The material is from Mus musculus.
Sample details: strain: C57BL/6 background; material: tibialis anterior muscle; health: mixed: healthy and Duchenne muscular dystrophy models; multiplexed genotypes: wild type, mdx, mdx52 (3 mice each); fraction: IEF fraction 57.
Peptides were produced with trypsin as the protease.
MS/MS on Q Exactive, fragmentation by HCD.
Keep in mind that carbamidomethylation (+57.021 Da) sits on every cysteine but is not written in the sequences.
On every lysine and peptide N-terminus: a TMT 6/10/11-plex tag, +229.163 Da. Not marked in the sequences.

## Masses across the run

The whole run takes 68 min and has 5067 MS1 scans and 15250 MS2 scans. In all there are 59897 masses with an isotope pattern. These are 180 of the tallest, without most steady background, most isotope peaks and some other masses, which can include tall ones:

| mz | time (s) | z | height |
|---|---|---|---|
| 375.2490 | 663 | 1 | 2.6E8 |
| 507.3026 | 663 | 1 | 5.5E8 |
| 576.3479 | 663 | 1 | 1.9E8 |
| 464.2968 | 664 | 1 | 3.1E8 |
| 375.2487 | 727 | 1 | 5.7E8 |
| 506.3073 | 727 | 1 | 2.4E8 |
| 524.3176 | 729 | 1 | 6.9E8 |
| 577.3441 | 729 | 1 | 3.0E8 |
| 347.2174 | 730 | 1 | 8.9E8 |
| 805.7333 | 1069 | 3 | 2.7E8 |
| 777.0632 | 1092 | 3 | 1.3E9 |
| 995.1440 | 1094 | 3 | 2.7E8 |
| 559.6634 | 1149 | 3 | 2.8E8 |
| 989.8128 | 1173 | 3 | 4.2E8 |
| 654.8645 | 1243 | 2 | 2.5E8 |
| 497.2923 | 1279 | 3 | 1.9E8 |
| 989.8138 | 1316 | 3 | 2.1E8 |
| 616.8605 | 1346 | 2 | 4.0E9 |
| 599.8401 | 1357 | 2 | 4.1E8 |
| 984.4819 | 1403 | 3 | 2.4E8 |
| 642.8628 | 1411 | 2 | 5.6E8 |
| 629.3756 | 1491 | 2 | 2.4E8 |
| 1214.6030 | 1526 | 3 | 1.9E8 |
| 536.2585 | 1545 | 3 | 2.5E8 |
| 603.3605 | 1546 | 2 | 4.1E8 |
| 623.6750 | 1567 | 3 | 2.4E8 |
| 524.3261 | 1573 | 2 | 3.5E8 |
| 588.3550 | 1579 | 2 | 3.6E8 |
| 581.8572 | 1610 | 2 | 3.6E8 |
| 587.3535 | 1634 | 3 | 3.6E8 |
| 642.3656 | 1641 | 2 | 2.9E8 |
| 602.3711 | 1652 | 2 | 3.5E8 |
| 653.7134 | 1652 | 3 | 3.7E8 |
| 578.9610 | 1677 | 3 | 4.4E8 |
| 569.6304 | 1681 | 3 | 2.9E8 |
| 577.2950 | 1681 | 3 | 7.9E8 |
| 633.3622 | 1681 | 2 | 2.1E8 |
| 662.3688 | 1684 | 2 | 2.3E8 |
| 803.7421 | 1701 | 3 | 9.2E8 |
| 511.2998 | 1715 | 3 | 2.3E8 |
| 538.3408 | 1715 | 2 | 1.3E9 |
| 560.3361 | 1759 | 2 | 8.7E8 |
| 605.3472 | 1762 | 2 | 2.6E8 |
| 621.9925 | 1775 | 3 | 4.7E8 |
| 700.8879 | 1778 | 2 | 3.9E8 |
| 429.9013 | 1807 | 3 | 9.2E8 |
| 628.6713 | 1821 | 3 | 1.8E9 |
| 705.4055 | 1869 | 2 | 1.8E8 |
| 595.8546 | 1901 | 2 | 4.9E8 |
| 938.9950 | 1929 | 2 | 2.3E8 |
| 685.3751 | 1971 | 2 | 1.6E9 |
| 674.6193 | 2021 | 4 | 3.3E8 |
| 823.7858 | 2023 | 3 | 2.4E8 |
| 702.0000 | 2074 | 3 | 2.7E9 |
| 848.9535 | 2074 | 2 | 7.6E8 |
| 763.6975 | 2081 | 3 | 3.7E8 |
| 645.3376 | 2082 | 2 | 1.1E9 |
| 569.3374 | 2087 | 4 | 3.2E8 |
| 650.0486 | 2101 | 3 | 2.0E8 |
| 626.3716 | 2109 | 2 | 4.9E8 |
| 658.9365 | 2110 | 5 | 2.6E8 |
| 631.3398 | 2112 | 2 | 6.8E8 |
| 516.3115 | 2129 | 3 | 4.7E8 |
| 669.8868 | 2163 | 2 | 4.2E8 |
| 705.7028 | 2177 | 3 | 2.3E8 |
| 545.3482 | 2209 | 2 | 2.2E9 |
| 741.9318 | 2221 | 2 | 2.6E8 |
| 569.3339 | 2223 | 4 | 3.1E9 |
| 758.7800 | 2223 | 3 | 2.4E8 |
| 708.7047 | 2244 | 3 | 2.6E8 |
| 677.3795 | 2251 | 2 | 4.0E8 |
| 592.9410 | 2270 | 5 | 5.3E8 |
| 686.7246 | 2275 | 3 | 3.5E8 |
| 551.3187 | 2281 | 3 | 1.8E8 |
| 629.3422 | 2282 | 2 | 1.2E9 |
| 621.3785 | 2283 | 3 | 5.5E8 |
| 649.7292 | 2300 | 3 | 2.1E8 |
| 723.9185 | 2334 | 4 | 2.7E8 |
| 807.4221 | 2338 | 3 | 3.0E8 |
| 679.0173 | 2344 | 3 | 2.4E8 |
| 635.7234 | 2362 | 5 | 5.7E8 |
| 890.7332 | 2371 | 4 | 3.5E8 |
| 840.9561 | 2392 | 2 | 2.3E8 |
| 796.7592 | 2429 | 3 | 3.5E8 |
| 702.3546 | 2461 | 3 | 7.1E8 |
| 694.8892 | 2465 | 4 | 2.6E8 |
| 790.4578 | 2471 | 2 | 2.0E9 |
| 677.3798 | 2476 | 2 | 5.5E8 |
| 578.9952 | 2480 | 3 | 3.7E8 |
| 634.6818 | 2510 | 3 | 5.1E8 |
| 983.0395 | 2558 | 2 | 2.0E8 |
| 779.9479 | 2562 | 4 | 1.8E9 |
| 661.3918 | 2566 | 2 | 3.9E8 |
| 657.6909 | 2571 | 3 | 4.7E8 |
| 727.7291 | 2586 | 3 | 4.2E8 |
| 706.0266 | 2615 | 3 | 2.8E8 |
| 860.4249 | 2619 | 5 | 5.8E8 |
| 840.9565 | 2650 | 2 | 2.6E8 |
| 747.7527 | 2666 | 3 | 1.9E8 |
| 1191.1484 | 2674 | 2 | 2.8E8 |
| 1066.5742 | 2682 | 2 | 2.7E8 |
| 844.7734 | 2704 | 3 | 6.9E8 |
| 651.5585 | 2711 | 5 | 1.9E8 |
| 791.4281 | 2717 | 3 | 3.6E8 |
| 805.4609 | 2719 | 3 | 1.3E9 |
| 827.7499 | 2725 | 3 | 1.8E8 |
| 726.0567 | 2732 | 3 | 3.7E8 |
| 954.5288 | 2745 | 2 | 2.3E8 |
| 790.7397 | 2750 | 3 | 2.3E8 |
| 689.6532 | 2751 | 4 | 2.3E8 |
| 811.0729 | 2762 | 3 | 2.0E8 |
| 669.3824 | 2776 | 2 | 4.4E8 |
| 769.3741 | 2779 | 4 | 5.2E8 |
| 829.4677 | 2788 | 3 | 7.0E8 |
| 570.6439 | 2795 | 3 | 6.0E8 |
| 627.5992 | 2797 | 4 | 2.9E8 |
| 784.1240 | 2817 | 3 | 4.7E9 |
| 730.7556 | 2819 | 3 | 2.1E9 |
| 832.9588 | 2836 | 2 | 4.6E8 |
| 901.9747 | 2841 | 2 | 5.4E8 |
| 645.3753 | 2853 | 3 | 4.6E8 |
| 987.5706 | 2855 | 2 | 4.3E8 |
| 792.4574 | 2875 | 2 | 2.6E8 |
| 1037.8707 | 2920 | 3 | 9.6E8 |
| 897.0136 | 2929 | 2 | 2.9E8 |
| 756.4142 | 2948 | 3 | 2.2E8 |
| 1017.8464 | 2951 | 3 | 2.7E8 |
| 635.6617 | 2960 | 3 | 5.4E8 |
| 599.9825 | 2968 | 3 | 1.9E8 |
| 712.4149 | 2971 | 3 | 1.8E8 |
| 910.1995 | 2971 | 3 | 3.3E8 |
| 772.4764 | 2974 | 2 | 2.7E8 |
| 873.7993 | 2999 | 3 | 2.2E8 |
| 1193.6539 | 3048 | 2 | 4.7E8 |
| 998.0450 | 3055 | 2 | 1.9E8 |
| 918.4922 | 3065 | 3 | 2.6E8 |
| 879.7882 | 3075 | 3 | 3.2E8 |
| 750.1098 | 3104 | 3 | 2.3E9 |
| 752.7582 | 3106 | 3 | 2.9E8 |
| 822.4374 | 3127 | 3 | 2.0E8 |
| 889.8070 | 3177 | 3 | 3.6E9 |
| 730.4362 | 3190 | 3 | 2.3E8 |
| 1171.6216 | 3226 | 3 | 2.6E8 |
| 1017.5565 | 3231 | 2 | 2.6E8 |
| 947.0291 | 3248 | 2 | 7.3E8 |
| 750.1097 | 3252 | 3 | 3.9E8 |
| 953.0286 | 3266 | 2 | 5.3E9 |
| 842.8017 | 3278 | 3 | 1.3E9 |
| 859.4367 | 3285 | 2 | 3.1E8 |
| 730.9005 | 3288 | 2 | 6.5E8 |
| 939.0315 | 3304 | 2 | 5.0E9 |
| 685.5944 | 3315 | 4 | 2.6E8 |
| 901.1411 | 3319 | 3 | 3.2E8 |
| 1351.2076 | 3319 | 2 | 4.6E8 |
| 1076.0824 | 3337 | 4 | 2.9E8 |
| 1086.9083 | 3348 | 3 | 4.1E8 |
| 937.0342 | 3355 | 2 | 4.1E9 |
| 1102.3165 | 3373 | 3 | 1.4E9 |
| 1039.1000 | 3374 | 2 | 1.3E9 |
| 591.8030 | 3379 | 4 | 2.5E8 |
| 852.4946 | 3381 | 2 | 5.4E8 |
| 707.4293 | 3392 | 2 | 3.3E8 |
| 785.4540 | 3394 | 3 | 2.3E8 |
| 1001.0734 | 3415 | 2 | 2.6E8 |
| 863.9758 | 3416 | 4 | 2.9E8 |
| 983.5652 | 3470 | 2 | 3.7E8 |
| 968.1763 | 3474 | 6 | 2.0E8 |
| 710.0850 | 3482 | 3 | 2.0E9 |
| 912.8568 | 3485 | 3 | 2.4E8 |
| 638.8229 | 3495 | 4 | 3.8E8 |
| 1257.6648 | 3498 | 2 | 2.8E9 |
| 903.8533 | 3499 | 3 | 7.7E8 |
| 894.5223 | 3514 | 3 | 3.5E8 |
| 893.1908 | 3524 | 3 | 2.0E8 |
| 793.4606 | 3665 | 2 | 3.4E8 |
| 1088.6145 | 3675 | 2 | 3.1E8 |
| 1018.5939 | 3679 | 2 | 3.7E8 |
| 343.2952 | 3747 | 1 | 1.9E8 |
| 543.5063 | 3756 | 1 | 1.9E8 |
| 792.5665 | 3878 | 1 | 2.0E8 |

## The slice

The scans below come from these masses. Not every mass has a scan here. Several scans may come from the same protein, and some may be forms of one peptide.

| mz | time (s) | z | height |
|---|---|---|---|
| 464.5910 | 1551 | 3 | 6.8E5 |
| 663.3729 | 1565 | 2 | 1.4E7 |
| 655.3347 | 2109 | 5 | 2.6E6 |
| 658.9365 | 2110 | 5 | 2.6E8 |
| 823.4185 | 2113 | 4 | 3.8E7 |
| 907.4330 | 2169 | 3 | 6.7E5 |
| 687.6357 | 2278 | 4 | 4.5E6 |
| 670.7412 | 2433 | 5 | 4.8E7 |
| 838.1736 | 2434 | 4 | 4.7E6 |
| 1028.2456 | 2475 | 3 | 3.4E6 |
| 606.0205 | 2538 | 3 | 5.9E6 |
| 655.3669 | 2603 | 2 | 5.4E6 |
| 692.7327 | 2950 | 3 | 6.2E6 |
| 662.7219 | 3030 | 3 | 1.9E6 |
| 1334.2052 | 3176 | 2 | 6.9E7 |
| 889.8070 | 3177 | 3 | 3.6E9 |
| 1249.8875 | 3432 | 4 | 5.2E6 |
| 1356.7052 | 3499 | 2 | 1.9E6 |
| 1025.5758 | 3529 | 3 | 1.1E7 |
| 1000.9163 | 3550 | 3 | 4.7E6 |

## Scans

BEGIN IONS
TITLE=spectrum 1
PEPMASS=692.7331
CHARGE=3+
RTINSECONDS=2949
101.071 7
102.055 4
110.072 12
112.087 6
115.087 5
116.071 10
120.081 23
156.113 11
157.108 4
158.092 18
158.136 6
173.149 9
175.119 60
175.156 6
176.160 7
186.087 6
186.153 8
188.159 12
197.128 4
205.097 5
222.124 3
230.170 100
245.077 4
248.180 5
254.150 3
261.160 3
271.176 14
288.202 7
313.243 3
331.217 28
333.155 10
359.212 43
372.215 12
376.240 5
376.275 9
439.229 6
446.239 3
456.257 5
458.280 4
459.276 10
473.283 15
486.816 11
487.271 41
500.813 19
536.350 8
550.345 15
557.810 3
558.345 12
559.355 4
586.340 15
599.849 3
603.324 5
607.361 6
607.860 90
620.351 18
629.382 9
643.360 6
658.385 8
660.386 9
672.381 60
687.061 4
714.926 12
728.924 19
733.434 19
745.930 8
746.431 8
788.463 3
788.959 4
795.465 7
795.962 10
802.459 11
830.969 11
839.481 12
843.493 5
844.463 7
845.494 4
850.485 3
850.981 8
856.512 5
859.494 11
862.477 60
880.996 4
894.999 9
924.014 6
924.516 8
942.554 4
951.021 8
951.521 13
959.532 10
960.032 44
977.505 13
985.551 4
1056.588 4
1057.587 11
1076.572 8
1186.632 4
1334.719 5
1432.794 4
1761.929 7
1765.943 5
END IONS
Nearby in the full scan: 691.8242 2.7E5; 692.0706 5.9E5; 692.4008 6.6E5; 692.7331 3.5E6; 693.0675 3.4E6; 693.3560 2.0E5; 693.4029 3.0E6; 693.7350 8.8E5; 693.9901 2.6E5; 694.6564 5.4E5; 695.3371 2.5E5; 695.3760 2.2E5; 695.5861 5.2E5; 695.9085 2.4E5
Best match: EQVGKVDEIFGQLR, probability 99%
From: H/ACA ribonucleoprotein complex subunit 1 (Gar1, Q9CY66)
Annotation:
mz,ion
230.170,cleaved tag
607.860,b7^2
175.119,y1
672.381,b8^2
862.477,y7
359.212,b1
487.271,b2
331.217,a1
120.081,immonium F
733.434,y6
500.813,b5^2
728.924,b9^2
158.092,y1-NH3
620.351,y5
550.345,b6^2
473.283,y4
586.340,b3
271.176,y2-NH3
977.505,y8
558.345,a3
802.459,b10^2
859.494,y13^2
830.969,b11^2
333.155,int FGQ
459.276,a2
795.962,y12^2 13C
629.382,int GKVD
894.999,b12^2
1076.572,y9
850.981,y13-NH3^2
746.431,y11^2 13C
745.930,y11^2
288.202,y2
795.465,y12^2
101.071,immonium Q
844.463,y7-H2O
112.087,immonium R-NH3
643.360,b4
186.087,int GQ
205.097,int FG
603.324,y5-NH3
456.257,y4-NH3
102.055,immonium E
687.061,precursor-NH3^3
245.077,int DE
157.108,y1-H2O
850.485,y13-H2O^2
261.160,int IF
446.239,int IFGQ

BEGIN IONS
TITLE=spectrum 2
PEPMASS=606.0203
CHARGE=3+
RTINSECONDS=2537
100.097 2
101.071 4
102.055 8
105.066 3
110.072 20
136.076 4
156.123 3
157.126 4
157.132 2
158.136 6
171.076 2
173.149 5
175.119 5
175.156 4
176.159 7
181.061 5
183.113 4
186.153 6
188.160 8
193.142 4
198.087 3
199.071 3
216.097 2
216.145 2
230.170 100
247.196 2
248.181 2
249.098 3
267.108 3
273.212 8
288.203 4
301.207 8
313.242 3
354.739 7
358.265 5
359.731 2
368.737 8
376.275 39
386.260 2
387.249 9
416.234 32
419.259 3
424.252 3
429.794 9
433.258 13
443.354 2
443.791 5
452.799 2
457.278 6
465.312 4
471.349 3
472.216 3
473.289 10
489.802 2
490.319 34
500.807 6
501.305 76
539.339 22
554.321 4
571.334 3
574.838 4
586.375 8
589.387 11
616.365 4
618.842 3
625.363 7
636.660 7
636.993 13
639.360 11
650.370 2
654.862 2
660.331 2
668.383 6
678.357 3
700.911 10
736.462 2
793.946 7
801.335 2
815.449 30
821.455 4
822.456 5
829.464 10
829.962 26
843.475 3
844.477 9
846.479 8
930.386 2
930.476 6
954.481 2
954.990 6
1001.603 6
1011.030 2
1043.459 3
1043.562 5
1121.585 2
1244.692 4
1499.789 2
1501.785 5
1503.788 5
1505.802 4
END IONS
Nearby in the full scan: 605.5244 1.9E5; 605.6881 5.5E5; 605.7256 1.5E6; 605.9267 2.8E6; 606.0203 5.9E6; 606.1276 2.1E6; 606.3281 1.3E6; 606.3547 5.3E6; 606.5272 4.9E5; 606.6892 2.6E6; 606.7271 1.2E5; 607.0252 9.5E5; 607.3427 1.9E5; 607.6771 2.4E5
Best match: ADKLDFEYK, probability 99%
From: Protein Hook homolog 3 (Hook3, Q8BUK6)
Annotation:
mz,ion
230.170,cleaved tag
501.305,b5^2
376.275,y1
416.234,b2
815.449,y4
539.339,y2
639.360,b7^2
700.911,y7^2
387.249,b3^2
301.207,b1
586.375,int DKL
273.212,a1
102.055,immonium E
668.383,y3
930.476,y5
1001.603,b5
443.791,b4^2
358.265,y1-H2O
1043.562,y6
136.076,immonium Y
574.838,b6^2
650.370,y3-H2O

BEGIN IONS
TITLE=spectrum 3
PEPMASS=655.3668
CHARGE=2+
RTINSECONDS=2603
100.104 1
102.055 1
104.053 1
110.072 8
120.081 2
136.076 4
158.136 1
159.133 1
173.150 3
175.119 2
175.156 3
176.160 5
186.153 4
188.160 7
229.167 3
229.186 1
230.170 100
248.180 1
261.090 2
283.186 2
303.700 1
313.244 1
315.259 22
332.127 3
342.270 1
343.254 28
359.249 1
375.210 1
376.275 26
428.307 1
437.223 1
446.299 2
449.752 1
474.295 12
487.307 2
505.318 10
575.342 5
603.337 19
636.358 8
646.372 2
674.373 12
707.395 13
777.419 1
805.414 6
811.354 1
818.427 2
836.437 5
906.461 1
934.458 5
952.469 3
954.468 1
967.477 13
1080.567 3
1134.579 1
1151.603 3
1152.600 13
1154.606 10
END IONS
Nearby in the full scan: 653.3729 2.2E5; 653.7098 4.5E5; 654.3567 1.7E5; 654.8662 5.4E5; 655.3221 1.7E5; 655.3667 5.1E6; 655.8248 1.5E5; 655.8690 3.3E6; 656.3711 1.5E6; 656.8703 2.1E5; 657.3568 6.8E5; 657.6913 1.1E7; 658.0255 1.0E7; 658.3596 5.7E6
Best match: IMEAMEK, probability 99%
From: Peptidyl-prolyl cis-trans isomerase NIMA-interacting 4 (Pin4, Q9CWW6)
Annotation:
mz,ion
230.170,cleaved tag
343.254,b1
376.275,y1
315.259,a1
603.337,b3
707.395,y4
967.477,y6
674.373,b4
474.295,b2
505.318,y2
636.358,y3
805.414,b5
934.458,b6
575.342,a3
836.437,y5
332.127,int MEA
446.299,a2
818.427,y5-H2O
487.307,y2-H2O
261.090,int ME
906.461,a6
102.055,immonium E
104.053,immonium M
359.249,y1-NH3
777.419,a5

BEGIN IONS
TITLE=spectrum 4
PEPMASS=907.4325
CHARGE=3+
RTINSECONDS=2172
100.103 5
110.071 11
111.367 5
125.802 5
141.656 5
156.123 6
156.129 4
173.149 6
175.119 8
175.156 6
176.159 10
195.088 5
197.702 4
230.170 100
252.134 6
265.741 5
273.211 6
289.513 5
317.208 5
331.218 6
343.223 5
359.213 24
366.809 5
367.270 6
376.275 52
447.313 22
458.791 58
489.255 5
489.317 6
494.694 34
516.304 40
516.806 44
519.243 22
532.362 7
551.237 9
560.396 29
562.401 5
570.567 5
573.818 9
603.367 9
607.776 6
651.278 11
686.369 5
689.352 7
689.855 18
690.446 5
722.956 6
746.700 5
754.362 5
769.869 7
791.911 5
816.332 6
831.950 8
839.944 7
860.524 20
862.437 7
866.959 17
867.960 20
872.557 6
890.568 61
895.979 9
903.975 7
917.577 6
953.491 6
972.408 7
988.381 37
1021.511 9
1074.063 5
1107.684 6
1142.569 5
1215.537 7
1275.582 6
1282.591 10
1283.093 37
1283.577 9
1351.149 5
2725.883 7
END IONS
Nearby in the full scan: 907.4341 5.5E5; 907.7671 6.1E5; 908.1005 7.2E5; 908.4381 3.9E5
Best match: ECCHGDLLECADDRAELAK, probability 99%
From: Albumin (Alb, P07724)
Annotation:
mz,ion
230.170,cleaved tag
458.791,y6^2
376.275,y1
516.806,y7^2 13C
516.304,y7^2
988.381,b6
494.694,b6^2
560.396,y3
359.213,b1
519.243,b2
447.313,y2
866.959,y13^2
110.071,immonium H
651.278,a3
573.818,y8^2
551.237,b7^2
1021.511,y16^2
689.352,y10^2
816.332,b4
331.218,a1
607.776,b8^2
195.088,int HG

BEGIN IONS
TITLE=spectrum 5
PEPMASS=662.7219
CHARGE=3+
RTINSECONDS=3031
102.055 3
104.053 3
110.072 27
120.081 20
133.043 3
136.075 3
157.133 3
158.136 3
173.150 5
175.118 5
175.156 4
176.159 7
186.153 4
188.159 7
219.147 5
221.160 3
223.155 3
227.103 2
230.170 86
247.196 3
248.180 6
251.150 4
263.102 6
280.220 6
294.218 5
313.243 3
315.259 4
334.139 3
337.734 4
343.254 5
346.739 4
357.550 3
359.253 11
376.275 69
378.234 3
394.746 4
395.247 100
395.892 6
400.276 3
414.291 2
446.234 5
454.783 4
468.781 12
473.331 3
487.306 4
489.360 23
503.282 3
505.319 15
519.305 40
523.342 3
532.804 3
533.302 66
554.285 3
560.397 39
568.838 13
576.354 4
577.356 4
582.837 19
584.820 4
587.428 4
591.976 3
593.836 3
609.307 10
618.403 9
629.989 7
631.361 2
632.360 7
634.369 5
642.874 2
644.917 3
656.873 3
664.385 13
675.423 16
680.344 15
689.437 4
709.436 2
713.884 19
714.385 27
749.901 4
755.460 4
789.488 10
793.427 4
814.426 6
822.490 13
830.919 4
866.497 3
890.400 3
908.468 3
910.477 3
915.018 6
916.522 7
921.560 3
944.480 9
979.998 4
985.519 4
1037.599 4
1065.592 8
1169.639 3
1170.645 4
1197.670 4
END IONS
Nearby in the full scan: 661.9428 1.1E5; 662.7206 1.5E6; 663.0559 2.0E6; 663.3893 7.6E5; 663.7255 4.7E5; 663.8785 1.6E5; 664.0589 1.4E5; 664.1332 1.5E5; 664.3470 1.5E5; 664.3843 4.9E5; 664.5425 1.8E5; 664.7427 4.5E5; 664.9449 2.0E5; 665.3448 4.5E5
Best match: KSDFEVFDALK, probability 99%
From: 5'-AMP-activated protein kinase subunit beta-2 (Prkab2, Q6PAM0)
Annotation:
mz,ion
395.247,b3^2
230.170,cleaved tag
376.275,y1
533.302,b5^2
560.397,y3
714.385,b8^2 13C
489.360,y2
120.081,immonium F
582.837,b6^2
713.884,b8^2
675.423,y4
822.490,y5
468.781,b4^2
789.488,b3
1065.592,b5
263.102,int DF
294.218,b1^2
1197.670,y8
1037.599,a5
587.428,b1
337.734,b2^2
921.560,y6
102.055,immonium E
334.139,int FDA

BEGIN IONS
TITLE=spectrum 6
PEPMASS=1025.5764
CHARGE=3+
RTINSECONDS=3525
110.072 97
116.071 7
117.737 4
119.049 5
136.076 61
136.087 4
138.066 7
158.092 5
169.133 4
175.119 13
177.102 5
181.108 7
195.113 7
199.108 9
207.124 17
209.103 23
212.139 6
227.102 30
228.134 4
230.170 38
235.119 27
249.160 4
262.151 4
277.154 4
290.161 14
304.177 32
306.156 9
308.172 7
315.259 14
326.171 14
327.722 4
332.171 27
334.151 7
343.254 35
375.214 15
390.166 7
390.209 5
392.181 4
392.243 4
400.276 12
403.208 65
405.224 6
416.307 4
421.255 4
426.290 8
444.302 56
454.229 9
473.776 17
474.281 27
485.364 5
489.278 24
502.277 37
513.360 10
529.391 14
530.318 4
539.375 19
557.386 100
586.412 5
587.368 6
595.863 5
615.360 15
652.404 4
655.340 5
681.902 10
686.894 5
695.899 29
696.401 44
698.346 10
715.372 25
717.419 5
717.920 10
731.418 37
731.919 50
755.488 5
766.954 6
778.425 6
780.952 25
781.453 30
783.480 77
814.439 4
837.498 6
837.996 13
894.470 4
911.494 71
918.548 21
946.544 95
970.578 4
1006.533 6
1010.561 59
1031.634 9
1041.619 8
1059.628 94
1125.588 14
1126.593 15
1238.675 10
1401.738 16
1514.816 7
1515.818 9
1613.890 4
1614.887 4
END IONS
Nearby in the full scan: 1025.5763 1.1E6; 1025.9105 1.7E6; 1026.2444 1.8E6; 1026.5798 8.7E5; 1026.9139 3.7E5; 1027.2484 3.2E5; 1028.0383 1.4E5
Best match: LTLPEYLPPHAVIYIDVPVPEVQSR, probability 99%
From: NADH dehydrogenase [ubiquinone] 1 alpha subcomplex subunit 10, mitochondrial (Ndufa10, Q99LC3)
Annotation:
mz,ion
557.386,b3
110.072,immonium H
946.544,b6
1059.628,b7
783.480,b5
911.494,y8
403.208,int PPHA
136.076,immonium Y
1010.561,y9
444.302,b2
731.919,b11^2 13C
696.401,b10^2 13C
230.170,cleaved tag
502.277,int PPHAV
731.418,b11^2
343.254,b1
227.102,int PE
781.453,b12^2 13C
695.899,b10^2
235.119,int PH
332.171,int PPH
780.952,b12^2
715.372,y6
489.278,y4
209.103,int HA
918.548,a6
539.375,b3-H2O
207.124,int PH-CO
1401.738,y12
615.360,int PPHAVI
1126.593,y10 13C
1125.588,y10
326.171,int VPE
529.391,a3
315.259,a1
175.119,y1
698.346,y6-NH3
1238.675,y11
1515.818,y13 13C
306.156,int PHA
454.229,int PEVQ
199.108,int PE-CO
1031.634,a7
1041.619,b7-H2O
426.290,b2-H2O
181.108,int HA-CO
195.113,int PP
308.172,int HAV
390.166,int PEY
1514.816,y13
405.224,int PHAV
837.498,b13^2
755.488,a5
686.894,b10-H2O^2
390.209,y3
158.092,y1-NH3
894.470,y8-NH3
228.134,int VQ
1614.887,y14 13C
814.439,y7
416.307,a2
249.160,int YL-CO
262.151,y2
392.181,int YID
421.255,int HAVI
1613.890,y14
277.154,int YL

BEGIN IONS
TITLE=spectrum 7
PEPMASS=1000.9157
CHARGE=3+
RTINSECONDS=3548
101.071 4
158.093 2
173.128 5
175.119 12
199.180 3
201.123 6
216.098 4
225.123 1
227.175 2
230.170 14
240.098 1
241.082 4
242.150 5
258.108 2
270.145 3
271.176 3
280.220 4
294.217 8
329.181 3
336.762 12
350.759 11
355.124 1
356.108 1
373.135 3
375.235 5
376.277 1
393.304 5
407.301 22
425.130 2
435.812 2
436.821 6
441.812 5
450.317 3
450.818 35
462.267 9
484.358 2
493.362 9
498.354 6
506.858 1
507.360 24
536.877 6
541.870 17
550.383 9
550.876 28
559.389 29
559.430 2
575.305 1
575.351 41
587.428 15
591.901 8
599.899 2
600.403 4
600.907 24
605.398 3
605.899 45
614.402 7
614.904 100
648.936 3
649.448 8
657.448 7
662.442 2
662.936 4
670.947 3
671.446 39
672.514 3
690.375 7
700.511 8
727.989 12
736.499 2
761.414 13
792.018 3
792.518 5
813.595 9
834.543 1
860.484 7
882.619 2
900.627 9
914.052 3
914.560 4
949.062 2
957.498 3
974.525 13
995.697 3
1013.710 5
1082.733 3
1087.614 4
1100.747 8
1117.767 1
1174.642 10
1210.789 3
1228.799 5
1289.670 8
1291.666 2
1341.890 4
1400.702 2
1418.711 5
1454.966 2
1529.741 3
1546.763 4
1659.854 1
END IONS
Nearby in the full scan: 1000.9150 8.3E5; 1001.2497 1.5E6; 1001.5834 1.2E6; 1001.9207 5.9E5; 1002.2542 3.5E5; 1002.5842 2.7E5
Best match: KIISLSQLLQEDSLNVADLSSLR, probability 99%
From: Proteasome activator complex subunit 2 (Psme2, P97372)
Annotation:
mz,ion
614.904,b7^2
605.899,b7-H2O^2
575.351,y5
671.446,b8^2
450.818,b4^2
550.876,b6^2
507.360,b5^2
407.301,b3^2
541.870,b6-H2O^2
587.428,b1
230.170,cleaved tag
974.525,y9
761.414,y7
175.119,y1
727.989,b9^2
350.759,b2^2
1174.642,y11
813.595,b3
462.267,y4
900.627,b4
1289.670,y12
700.511,b2
294.217,b1^2
1100.747,b6
860.484,y8
690.375,y6
201.123,int IS
498.354,b5-H2O^2
1418.711,y13
1228.799,b7
1013.710,b5
792.518,b10^2 13C
441.812,b4-H2O^2
242.150,int QL
173.128,int IS-CO
375.235,y3
1087.614,y10
101.071,immonium Q
914.560,b12^2 13C
1546.763,y14
1341.890,b8
216.098,int SQ
662.936,b8-NH3^2
271.176,y2-NH3
1529.741,y14-NH3
914.052,b12^2
199.180,int II-CO
1082.733,b6-H2O
995.697,b5-H2O
792.018,b10^2
329.181,int LSQ
1210.789,b7-H2O
957.498,y9-NH3
672.514,a2
373.135,int QED
158.093,y1-NH3
258.108,int QE
1400.702,y13-H2O
1454.966,b9
882.619,b4-H2O
949.062,b13-NH3^2
227.175,int II
662.442,b8-H2O^2
559.430,a1
355.124,int QED-H2O
1659.854,y15
240.098,int QE-H2O

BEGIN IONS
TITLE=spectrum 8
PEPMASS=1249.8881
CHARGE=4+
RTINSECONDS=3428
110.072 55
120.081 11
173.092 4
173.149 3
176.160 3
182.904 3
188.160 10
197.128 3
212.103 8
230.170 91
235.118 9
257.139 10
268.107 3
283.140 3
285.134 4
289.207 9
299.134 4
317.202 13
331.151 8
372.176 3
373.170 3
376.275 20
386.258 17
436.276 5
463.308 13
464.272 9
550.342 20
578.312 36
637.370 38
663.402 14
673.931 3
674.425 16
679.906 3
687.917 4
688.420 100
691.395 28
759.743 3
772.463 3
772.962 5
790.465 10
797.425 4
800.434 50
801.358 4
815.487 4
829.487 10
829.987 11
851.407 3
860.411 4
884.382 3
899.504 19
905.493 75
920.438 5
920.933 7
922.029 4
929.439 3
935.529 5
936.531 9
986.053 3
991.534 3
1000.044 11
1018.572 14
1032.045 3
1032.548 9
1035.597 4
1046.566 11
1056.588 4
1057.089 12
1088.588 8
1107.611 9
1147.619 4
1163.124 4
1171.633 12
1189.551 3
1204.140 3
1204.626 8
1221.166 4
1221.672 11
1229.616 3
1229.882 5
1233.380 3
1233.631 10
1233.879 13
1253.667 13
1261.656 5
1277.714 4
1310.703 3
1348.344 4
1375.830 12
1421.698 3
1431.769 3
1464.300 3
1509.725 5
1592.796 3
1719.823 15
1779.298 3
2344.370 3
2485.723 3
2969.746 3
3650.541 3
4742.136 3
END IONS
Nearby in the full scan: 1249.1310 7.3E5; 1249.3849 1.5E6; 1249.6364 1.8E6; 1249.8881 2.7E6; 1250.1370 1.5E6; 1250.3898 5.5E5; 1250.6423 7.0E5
Best match: SFNIVDIKPANM(ox)EELTEVITAAEFHPNSCNTFVYSSSK as its M+3 isotope, probability 95%
From: Serine/threonine-protein phosphatase 2A 55 kDa regulatory subunit B alpha isoform (Ppp2r2a, Q6P1F6)
Annotation:
mz,ion
688.420,b8^2
230.170,cleaved tag
905.493,b6
110.072,immonium H
800.434,y5
637.370,y4
578.312,b3
691.395,b4
550.342,y3
376.275,y1
899.504,y6
1719.823,y13
1018.572,b7
663.402,a4
317.202,b1
463.308,y2
1375.830,b8
829.987,b11^2 13C
120.081,immonium F
1046.566,y7
257.139,int FH-CO
829.487,b11^2
790.465,b5
235.118,int HP
1032.548,b14^2 13C
289.207,a1
464.272,b2
212.103,int PN
1088.588,b15^2
920.933,y14-NH3^2 13C
1261.656,y9
772.962,b10^2 13C
436.276,a2
920.438,y14-NH3^2
299.134,int PNS
860.411,y13^2
285.134,int FH
173.092,int TA
1147.619,y8
1421.698,y10
772.463,b10^2
372.176,int EEL
1032.045,b14^2
283.140,int PAN
851.407,y13-H2O^2
373.170,int TAAE
679.906,b8-NH3^2

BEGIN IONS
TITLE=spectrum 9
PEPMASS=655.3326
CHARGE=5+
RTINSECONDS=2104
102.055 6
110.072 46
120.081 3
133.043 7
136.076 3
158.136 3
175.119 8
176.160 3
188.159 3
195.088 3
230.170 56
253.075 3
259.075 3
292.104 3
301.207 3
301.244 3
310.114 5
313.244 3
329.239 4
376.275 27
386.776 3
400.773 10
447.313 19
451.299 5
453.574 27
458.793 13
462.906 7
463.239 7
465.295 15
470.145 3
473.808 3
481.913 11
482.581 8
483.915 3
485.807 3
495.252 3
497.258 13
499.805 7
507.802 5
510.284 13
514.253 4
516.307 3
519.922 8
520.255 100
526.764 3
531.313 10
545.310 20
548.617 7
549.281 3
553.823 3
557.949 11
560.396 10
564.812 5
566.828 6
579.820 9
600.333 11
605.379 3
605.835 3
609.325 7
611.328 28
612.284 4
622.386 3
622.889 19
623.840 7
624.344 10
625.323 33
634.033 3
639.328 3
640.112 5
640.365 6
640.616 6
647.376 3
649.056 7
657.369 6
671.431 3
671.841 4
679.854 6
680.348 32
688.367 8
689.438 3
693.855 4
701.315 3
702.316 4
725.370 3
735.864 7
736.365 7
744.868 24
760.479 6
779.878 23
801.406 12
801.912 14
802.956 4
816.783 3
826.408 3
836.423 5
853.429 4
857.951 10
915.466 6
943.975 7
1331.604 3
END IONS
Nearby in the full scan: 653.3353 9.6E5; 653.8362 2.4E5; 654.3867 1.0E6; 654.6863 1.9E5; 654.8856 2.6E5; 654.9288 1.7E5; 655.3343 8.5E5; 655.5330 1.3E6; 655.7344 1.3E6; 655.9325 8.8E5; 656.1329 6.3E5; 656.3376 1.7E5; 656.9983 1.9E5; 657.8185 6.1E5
Relative to scan 4, this peptide measures about 552.35 Da heavier. Recurring here: that scan's y1, y2, y3, y6^2 and y7^2.
Best match: VNKECCHGDLLECAD(-h2o)DRAELAK, probability 70% / VNKECCHGDLLECADD(-h2o)RAELAK, probability 20%
From: Albumin (Alb, P07724)
Annotation for the leading candidate:
mz,ion
520.255,b9^3
230.170,cleaved tag
110.072,immonium H
625.323,b6^2
680.348,y10^2
376.275,y1
744.868,y11^2
779.878,b9^2
545.310,b5^2
447.313,y2
465.295,b4^2
801.912,y12^2 13C
458.793,y6^2
801.406,y12^2
481.913,b8^3
600.333,y9^2
557.949,b10^3
857.951,y13^2
560.396,y3
400.773,b3^2
736.365,y11-H2O^2 13C
133.043,immonium C(cam)
463.239,b7^3 13C
735.864,y11-H2O^2
462.906,b7^3
943.975,y15^2
915.466,y14^2
102.055,immonium E
760.479,y5
564.812,y8^2
836.423,b10^2
310.114,int HGD
671.841,y10-NH3^2
693.855,b7^2
329.239,b1
301.244,a1
516.307,y7^2
689.438,y4
195.088,int HG
671.431,y4-H2O
470.145,int CHGD

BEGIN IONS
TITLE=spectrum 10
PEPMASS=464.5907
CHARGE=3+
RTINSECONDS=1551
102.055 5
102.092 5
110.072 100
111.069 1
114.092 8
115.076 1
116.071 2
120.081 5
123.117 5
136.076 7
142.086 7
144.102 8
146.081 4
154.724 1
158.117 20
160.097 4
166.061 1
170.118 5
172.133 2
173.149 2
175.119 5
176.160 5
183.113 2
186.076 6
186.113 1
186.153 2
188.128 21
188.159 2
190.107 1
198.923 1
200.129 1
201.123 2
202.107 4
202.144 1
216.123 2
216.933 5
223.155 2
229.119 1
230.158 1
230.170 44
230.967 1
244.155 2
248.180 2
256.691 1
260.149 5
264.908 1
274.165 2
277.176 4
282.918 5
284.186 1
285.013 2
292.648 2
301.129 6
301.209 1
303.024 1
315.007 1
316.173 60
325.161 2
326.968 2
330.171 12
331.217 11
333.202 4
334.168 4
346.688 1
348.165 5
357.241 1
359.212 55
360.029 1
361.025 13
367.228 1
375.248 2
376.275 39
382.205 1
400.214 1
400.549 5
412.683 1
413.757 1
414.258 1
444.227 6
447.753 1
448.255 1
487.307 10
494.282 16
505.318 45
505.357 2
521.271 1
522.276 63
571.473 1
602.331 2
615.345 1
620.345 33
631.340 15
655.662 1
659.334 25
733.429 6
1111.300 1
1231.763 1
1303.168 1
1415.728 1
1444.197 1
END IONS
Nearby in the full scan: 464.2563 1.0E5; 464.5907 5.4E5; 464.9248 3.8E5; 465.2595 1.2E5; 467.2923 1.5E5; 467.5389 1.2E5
Best match: EYHIDEK, probability 99%
From: UV excision repair protein RAD23 homolog A (Rad23a, P54726)
Annotation:
mz,ion
110.072,immonium H
522.276,b2
359.212,b1
505.318,y2
230.170,cleaved tag
376.275,y1
620.345,y3
659.334,b3
494.282,a2
631.340,a3
330.171,b3^2
331.217,a1
487.307,y2-H2O
136.076,immonium Y
733.429,y4
301.129,int YH
444.227,b5^2
102.055,immonium E
244.155,y2-H2O^2
201.123,int ID-CO
602.331,y3-H2O
229.119,int ID

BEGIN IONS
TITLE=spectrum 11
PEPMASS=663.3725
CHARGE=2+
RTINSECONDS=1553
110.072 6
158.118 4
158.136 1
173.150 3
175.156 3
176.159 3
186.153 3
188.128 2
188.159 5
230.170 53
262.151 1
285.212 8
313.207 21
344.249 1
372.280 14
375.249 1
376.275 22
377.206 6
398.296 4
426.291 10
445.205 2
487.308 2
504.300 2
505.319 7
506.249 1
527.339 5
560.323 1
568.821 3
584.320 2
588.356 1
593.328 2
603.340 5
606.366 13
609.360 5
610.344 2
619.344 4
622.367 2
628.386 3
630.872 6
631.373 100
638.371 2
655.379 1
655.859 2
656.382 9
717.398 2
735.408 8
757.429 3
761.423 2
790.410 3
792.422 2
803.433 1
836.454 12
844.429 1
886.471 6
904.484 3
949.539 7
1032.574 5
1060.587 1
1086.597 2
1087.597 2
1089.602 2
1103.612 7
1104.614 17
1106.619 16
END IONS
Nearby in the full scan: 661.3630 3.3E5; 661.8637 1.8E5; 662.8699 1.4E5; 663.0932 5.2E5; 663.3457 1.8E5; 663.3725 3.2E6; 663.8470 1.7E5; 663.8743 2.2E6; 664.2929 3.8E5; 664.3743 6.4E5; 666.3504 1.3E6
Best match: M(ox)ITETEK, probability 99%
From: FH1/FH2 domain-containing protein 1 (Fhod1, Q6P9Q4)
Annotation:
mz,ion
631.373,precursor-CH4SO^2
230.170,cleaved tag
376.275,y1
606.366,y3
836.454,y5
426.291,b2-CH4SO
656.382,b4-CH4SO
735.408,y4
949.539,y6
505.319,y2
377.206,b1
886.471,b6-CH4SO
527.339,b3-CH4SO
757.429,b5-CH4SO
487.308,y2-H2O
717.398,y4-H2O
588.356,y3-H2O

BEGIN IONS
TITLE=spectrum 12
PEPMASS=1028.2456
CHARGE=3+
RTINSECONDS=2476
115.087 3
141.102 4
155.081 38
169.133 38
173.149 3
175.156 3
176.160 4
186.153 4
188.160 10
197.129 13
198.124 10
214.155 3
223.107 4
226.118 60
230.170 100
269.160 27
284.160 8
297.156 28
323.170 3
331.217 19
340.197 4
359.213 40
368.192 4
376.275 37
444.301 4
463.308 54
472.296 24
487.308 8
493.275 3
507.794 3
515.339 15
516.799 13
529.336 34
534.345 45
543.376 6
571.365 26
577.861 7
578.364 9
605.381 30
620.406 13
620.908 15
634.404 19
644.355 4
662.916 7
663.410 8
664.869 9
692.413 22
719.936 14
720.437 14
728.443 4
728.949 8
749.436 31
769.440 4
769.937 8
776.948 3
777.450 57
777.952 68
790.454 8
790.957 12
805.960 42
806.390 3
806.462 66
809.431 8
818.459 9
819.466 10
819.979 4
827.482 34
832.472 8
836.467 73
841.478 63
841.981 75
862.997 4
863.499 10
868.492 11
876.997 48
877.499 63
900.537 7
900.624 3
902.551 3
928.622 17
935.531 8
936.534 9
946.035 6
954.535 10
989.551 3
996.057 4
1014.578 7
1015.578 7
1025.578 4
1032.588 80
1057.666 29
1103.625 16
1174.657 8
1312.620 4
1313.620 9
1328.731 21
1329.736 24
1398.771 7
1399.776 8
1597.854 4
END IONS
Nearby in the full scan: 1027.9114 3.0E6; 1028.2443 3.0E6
Best match: ELVKEPLGNDGAAPGAAPVSGSAASK as its M+2 isotope, probability 99%
From: Vacuolar protein sorting-associated protein 11 homolog (Vps11, Q91W86)
Annotation:
mz,ion
230.170,cleaved tag
1032.588,y9
841.981,b12^2 13C
836.467,y7
777.952,b10^2 13C
806.462,b11^2 13C
877.499,b13^2 13C
841.478,b12^2
226.118,int APG
777.450,b10^2
463.308,y2
876.997,b13^2
534.345,y3
805.960,b11^2
359.213,b1
155.081,int PG
169.133,int PV-CO
376.275,y1
529.336,b5^2
749.436,y6
605.381,y4
1057.666,b5
297.156,int GAAP
571.365,b3
472.296,b2
1329.736,y13 13C
692.413,y5
1328.731,y13
331.217,a1
634.404,b7^2
928.622,b4
1103.625,y10
720.437,b9^2 13C
719.936,b9^2
516.799,y9^2
197.129,int PV
868.492,b13-NH3^2
819.466,y7-H2O 13C
664.869,y13^2
578.364,b6^2 13C
818.459,y7-H2O
936.534,y8 13C
1399.776,y14
832.472,b12-H2O^2
284.160,int PVS
935.531,y8
487.308,int KE
1174.657,y11
1015.578,y9-H2O 13C
577.861,b6^2
662.916,b8^2
1014.578,y9-H2O
444.301,a2
493.275,int PGAAPV
989.551,b16^2
900.624,a4
507.794,y9-H2O^2

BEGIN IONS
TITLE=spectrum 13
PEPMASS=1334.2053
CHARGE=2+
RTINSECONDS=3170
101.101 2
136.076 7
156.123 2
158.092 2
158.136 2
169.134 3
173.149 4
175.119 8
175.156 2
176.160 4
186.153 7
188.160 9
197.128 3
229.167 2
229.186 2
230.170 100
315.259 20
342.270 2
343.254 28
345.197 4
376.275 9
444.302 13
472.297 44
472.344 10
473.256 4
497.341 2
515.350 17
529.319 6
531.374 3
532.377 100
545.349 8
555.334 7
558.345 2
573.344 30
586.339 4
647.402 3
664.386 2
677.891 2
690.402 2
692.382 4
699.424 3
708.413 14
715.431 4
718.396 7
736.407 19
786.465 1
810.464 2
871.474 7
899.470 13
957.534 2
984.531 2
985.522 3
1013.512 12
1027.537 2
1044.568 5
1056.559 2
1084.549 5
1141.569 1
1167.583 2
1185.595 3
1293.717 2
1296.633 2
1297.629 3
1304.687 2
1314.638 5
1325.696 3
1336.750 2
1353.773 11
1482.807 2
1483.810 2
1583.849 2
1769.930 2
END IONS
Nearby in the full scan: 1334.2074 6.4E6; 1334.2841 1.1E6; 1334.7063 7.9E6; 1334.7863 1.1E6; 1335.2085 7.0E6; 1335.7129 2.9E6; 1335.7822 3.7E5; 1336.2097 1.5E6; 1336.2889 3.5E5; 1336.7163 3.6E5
Best match: LETYYNATEPVISFYDKR, probability 99%
From: Adenylate kinase isoenzyme 1 (Ak1, Q9R0Y5)
Annotation:
mz,ion
230.170,cleaved tag
532.377,y2
472.297,b2
573.344,b3
343.254,b1
315.259,a1
736.407,b4
515.350,y2-NH3
708.413,a4
444.302,a2
899.470,b5
1013.512,b6
1353.773,y9
175.119,y1
545.349,a3
555.334,b3-H2O
718.396,b4-H2O
871.474,a5
136.076,immonium Y
1044.568,y6
1314.638,b9
1084.549,b7
647.402,y3
169.134,int PV-CO
985.522,a6
197.128,int PV
1325.696,precursor-NH3^2
1185.595,b8
1167.583,b8-H2O
1027.537,y6-NH3
158.092,y1-NH3
1583.849,y11
810.464,y4
1336.750,y9-NH3
1296.633,b9-H2O
1483.810,y10 13C
957.534,y5
1482.807,y10
1056.559,a7

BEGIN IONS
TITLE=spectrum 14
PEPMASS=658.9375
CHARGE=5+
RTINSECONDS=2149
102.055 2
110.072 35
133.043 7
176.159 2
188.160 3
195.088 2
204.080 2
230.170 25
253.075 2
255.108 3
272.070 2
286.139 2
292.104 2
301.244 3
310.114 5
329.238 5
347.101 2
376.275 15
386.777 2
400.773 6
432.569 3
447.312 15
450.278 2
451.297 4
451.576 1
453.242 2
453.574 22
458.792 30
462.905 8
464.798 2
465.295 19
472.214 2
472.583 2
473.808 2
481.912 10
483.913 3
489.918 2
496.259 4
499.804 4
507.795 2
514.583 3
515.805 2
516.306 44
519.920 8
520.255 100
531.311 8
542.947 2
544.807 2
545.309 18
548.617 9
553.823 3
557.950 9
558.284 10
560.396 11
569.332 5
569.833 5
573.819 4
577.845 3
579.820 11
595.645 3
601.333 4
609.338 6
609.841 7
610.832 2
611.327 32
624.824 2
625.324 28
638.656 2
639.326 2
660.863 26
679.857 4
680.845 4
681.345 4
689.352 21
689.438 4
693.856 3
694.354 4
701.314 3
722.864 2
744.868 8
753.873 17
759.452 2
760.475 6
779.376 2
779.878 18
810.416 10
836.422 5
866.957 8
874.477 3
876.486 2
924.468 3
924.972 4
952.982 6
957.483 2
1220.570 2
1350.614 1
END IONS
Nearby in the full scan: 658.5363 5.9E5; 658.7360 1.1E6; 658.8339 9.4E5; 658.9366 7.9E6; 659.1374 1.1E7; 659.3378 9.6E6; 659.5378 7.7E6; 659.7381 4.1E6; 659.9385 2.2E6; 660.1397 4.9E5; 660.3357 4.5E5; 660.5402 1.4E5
Relative to scan 4, this peptide measures about 570.38 Da heavier. Shared peaks include scan 4's y1, y2, y3, y6^2, y7^2, y8^2, y10^2 and y13^2. Moved by the same mass, divided by the ion's charge: that scan's b6^2 to 779.878 (b9^2 here), b7^2 to 836.422 (b10^2 here).
Best match: VNKECCHGDLLECADDRAELAK, probability 99%
From: Albumin (Alb, P07724)
Annotation:
mz,ion
520.255,b9^3
516.306,y7^2
110.072,immonium H
458.792,y6^2
625.324,b6^2
230.170,cleaved tag
689.352,y10^2
465.295,b4^2
545.309,b5^2
779.878,b9^2
753.873,y11^2
376.275,y1
447.312,y2
560.396,y3
810.416,y12^2
558.284,b10^3 13C
481.912,b8^3
557.950,b10^3
744.868,y11-H2O^2
462.905,b7^3
866.957,y13^2
133.043,immonium C(cam)
609.841,y9^2 13C
609.338,y9^2
400.773,b3^2
952.982,y15^2
760.475,y5
310.114,int HGD
329.238,b1
836.422,b10^2
689.438,y4
573.819,y8^2
694.354,b7^2 13C
924.972,y14^2 13C
681.345,y16^3
680.845,y10-NH3^2
693.856,b7^2
924.468,y14^2
595.645,b11^3
301.244,a1
286.139,int GDL
450.278,y6-NH3^2
195.088,int HG
347.101,int CAD
638.656,b12^3
102.055,immonium E
507.795,y7-NH3^2
472.214,int DRAE
957.483,b12^2

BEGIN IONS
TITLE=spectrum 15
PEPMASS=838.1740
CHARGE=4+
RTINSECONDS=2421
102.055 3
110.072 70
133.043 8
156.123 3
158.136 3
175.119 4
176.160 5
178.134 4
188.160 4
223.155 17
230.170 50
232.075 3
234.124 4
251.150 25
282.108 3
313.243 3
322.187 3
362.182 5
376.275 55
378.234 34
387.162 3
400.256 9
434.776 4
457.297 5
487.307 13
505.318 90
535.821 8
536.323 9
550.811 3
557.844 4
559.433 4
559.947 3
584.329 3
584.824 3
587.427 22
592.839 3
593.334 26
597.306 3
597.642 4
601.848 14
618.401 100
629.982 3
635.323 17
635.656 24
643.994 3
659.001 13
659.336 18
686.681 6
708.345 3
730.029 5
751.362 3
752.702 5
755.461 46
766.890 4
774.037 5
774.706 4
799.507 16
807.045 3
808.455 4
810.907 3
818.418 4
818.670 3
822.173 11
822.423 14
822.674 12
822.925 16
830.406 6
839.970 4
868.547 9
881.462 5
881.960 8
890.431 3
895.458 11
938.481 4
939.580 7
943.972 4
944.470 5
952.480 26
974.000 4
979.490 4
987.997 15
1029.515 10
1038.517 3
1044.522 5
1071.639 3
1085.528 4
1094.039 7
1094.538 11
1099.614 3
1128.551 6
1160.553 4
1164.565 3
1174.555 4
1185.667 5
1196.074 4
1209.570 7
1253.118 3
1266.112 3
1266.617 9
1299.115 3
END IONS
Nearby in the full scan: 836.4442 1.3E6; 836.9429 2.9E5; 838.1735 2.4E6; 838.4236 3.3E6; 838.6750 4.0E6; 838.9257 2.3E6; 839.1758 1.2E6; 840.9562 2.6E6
Best match: KPDRDDW(diox)ESGLNAM(ox)ECALHLEK, probability 85%
From: Ferritin heavy chain (Fth1, P09528)
Annotation:
mz,ion
618.401,y3
505.318,y2
110.072,immonium H
376.275,y1
230.170,cleaved tag
755.461,y4
378.234,y4^2
593.334,b6^2
952.480,b12^2
251.150,int LH
635.656,b12^3 13C
587.427,b1
659.336,b13^3 13C
223.155,int LH-CO
635.323,b12^3
822.925,precursor-CH4SO^4 13C3
799.507,b3
987.997,b13^2
822.423,precursor-CH4SO^4 13C
659.001,b13^3
487.307,y2-H2O
822.674,precursor-CH4SO^4 13C2
895.458,b11^2
822.173,precursor-CH4SO^4
536.323,b5^2 13C
400.256,b3^2
868.547,y5
535.821,b5^2
133.043,immonium C(cam)
939.580,y6
830.406,b10-NH3^2
944.470,b12-NH3^2 13C
1185.667,b6
766.890,b8^2
434.776,y5^2
979.490,b13-NH3^2
597.642,b11^3 13C
559.433,a1
943.972,b12-NH3^2
102.055,immonium E
584.824,b6-NH3^2
597.306,b11^3
1099.614,y7
584.329,b6-H2O^2
232.075,int CA
322.187,int ALH
387.162,int DRD

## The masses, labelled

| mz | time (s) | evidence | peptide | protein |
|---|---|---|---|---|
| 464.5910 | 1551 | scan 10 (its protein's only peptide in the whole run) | EYHIDEK | Rad23a (rests on one peptide) |
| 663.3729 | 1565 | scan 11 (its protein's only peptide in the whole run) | M(ox)ITETEK | Fhod1 (rests on one peptide) |
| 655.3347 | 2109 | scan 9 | VNKECCHGDLLECAD(-h2o)DRAELAK (site uncertain) | Alb |
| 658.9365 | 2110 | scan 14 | VNKECCHGDLLECADDRAELAK | Alb |
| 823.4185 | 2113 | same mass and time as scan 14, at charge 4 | VNKECCHGDLLECADDRAELAK | Alb |
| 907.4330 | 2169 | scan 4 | ECCHGDLLECADDRAELAK | Alb |
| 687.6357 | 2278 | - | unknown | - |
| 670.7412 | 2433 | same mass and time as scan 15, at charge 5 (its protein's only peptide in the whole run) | KPDRDDW(diox)ESGLNAM(ox)ECALHLEK | Fth1 (rests on one peptide) |
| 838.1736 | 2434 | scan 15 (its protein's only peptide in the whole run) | KPDRDDW(diox)ESGLNAM(ox)ECALHLEK | Fth1 (rests on one peptide) |
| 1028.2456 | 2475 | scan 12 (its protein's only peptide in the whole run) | ELVKEPLGNDGAAPGAAPVSGSAASK as its M+2 isotope | Vps11 (rests on one peptide) |
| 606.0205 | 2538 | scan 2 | ADKLDFEYK | Hook3 |
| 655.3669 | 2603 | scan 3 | IMEAMEK | Pin4 |
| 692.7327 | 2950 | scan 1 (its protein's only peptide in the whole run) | EQVGKVDEIFGQLR | Gar1 (rests on one peptide) |
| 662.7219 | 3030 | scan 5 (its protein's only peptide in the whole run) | KSDFEVFDALK | Prkab2 (rests on one peptide) |
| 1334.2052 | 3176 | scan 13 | LETYYNATEPVISFYDKR | Ak1 |
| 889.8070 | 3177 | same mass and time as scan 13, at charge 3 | LETYYNATEPVISFYDKR | Ak1 |
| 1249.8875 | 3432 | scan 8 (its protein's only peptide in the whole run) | SFNIVDIKPANM(ox)EELTEVITAAEFHPNSCNTFVYSSSK as its M+3 isotope | Ppp2r2a (rests on one peptide) |
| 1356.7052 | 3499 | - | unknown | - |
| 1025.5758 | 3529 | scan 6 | LTLPEYLPPHAVIYIDVPVPEVQSR | Ndufa10 |
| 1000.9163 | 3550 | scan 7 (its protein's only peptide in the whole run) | KIISLSQLLQEDSLNVADLSSLR | Psme2 (rests on one peptide) |

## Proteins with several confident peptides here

- Scans 4, 9 and 14: 2 peptides of Albumin (Alb, P07724). These scans cover residues 265-286 of its 608 residues.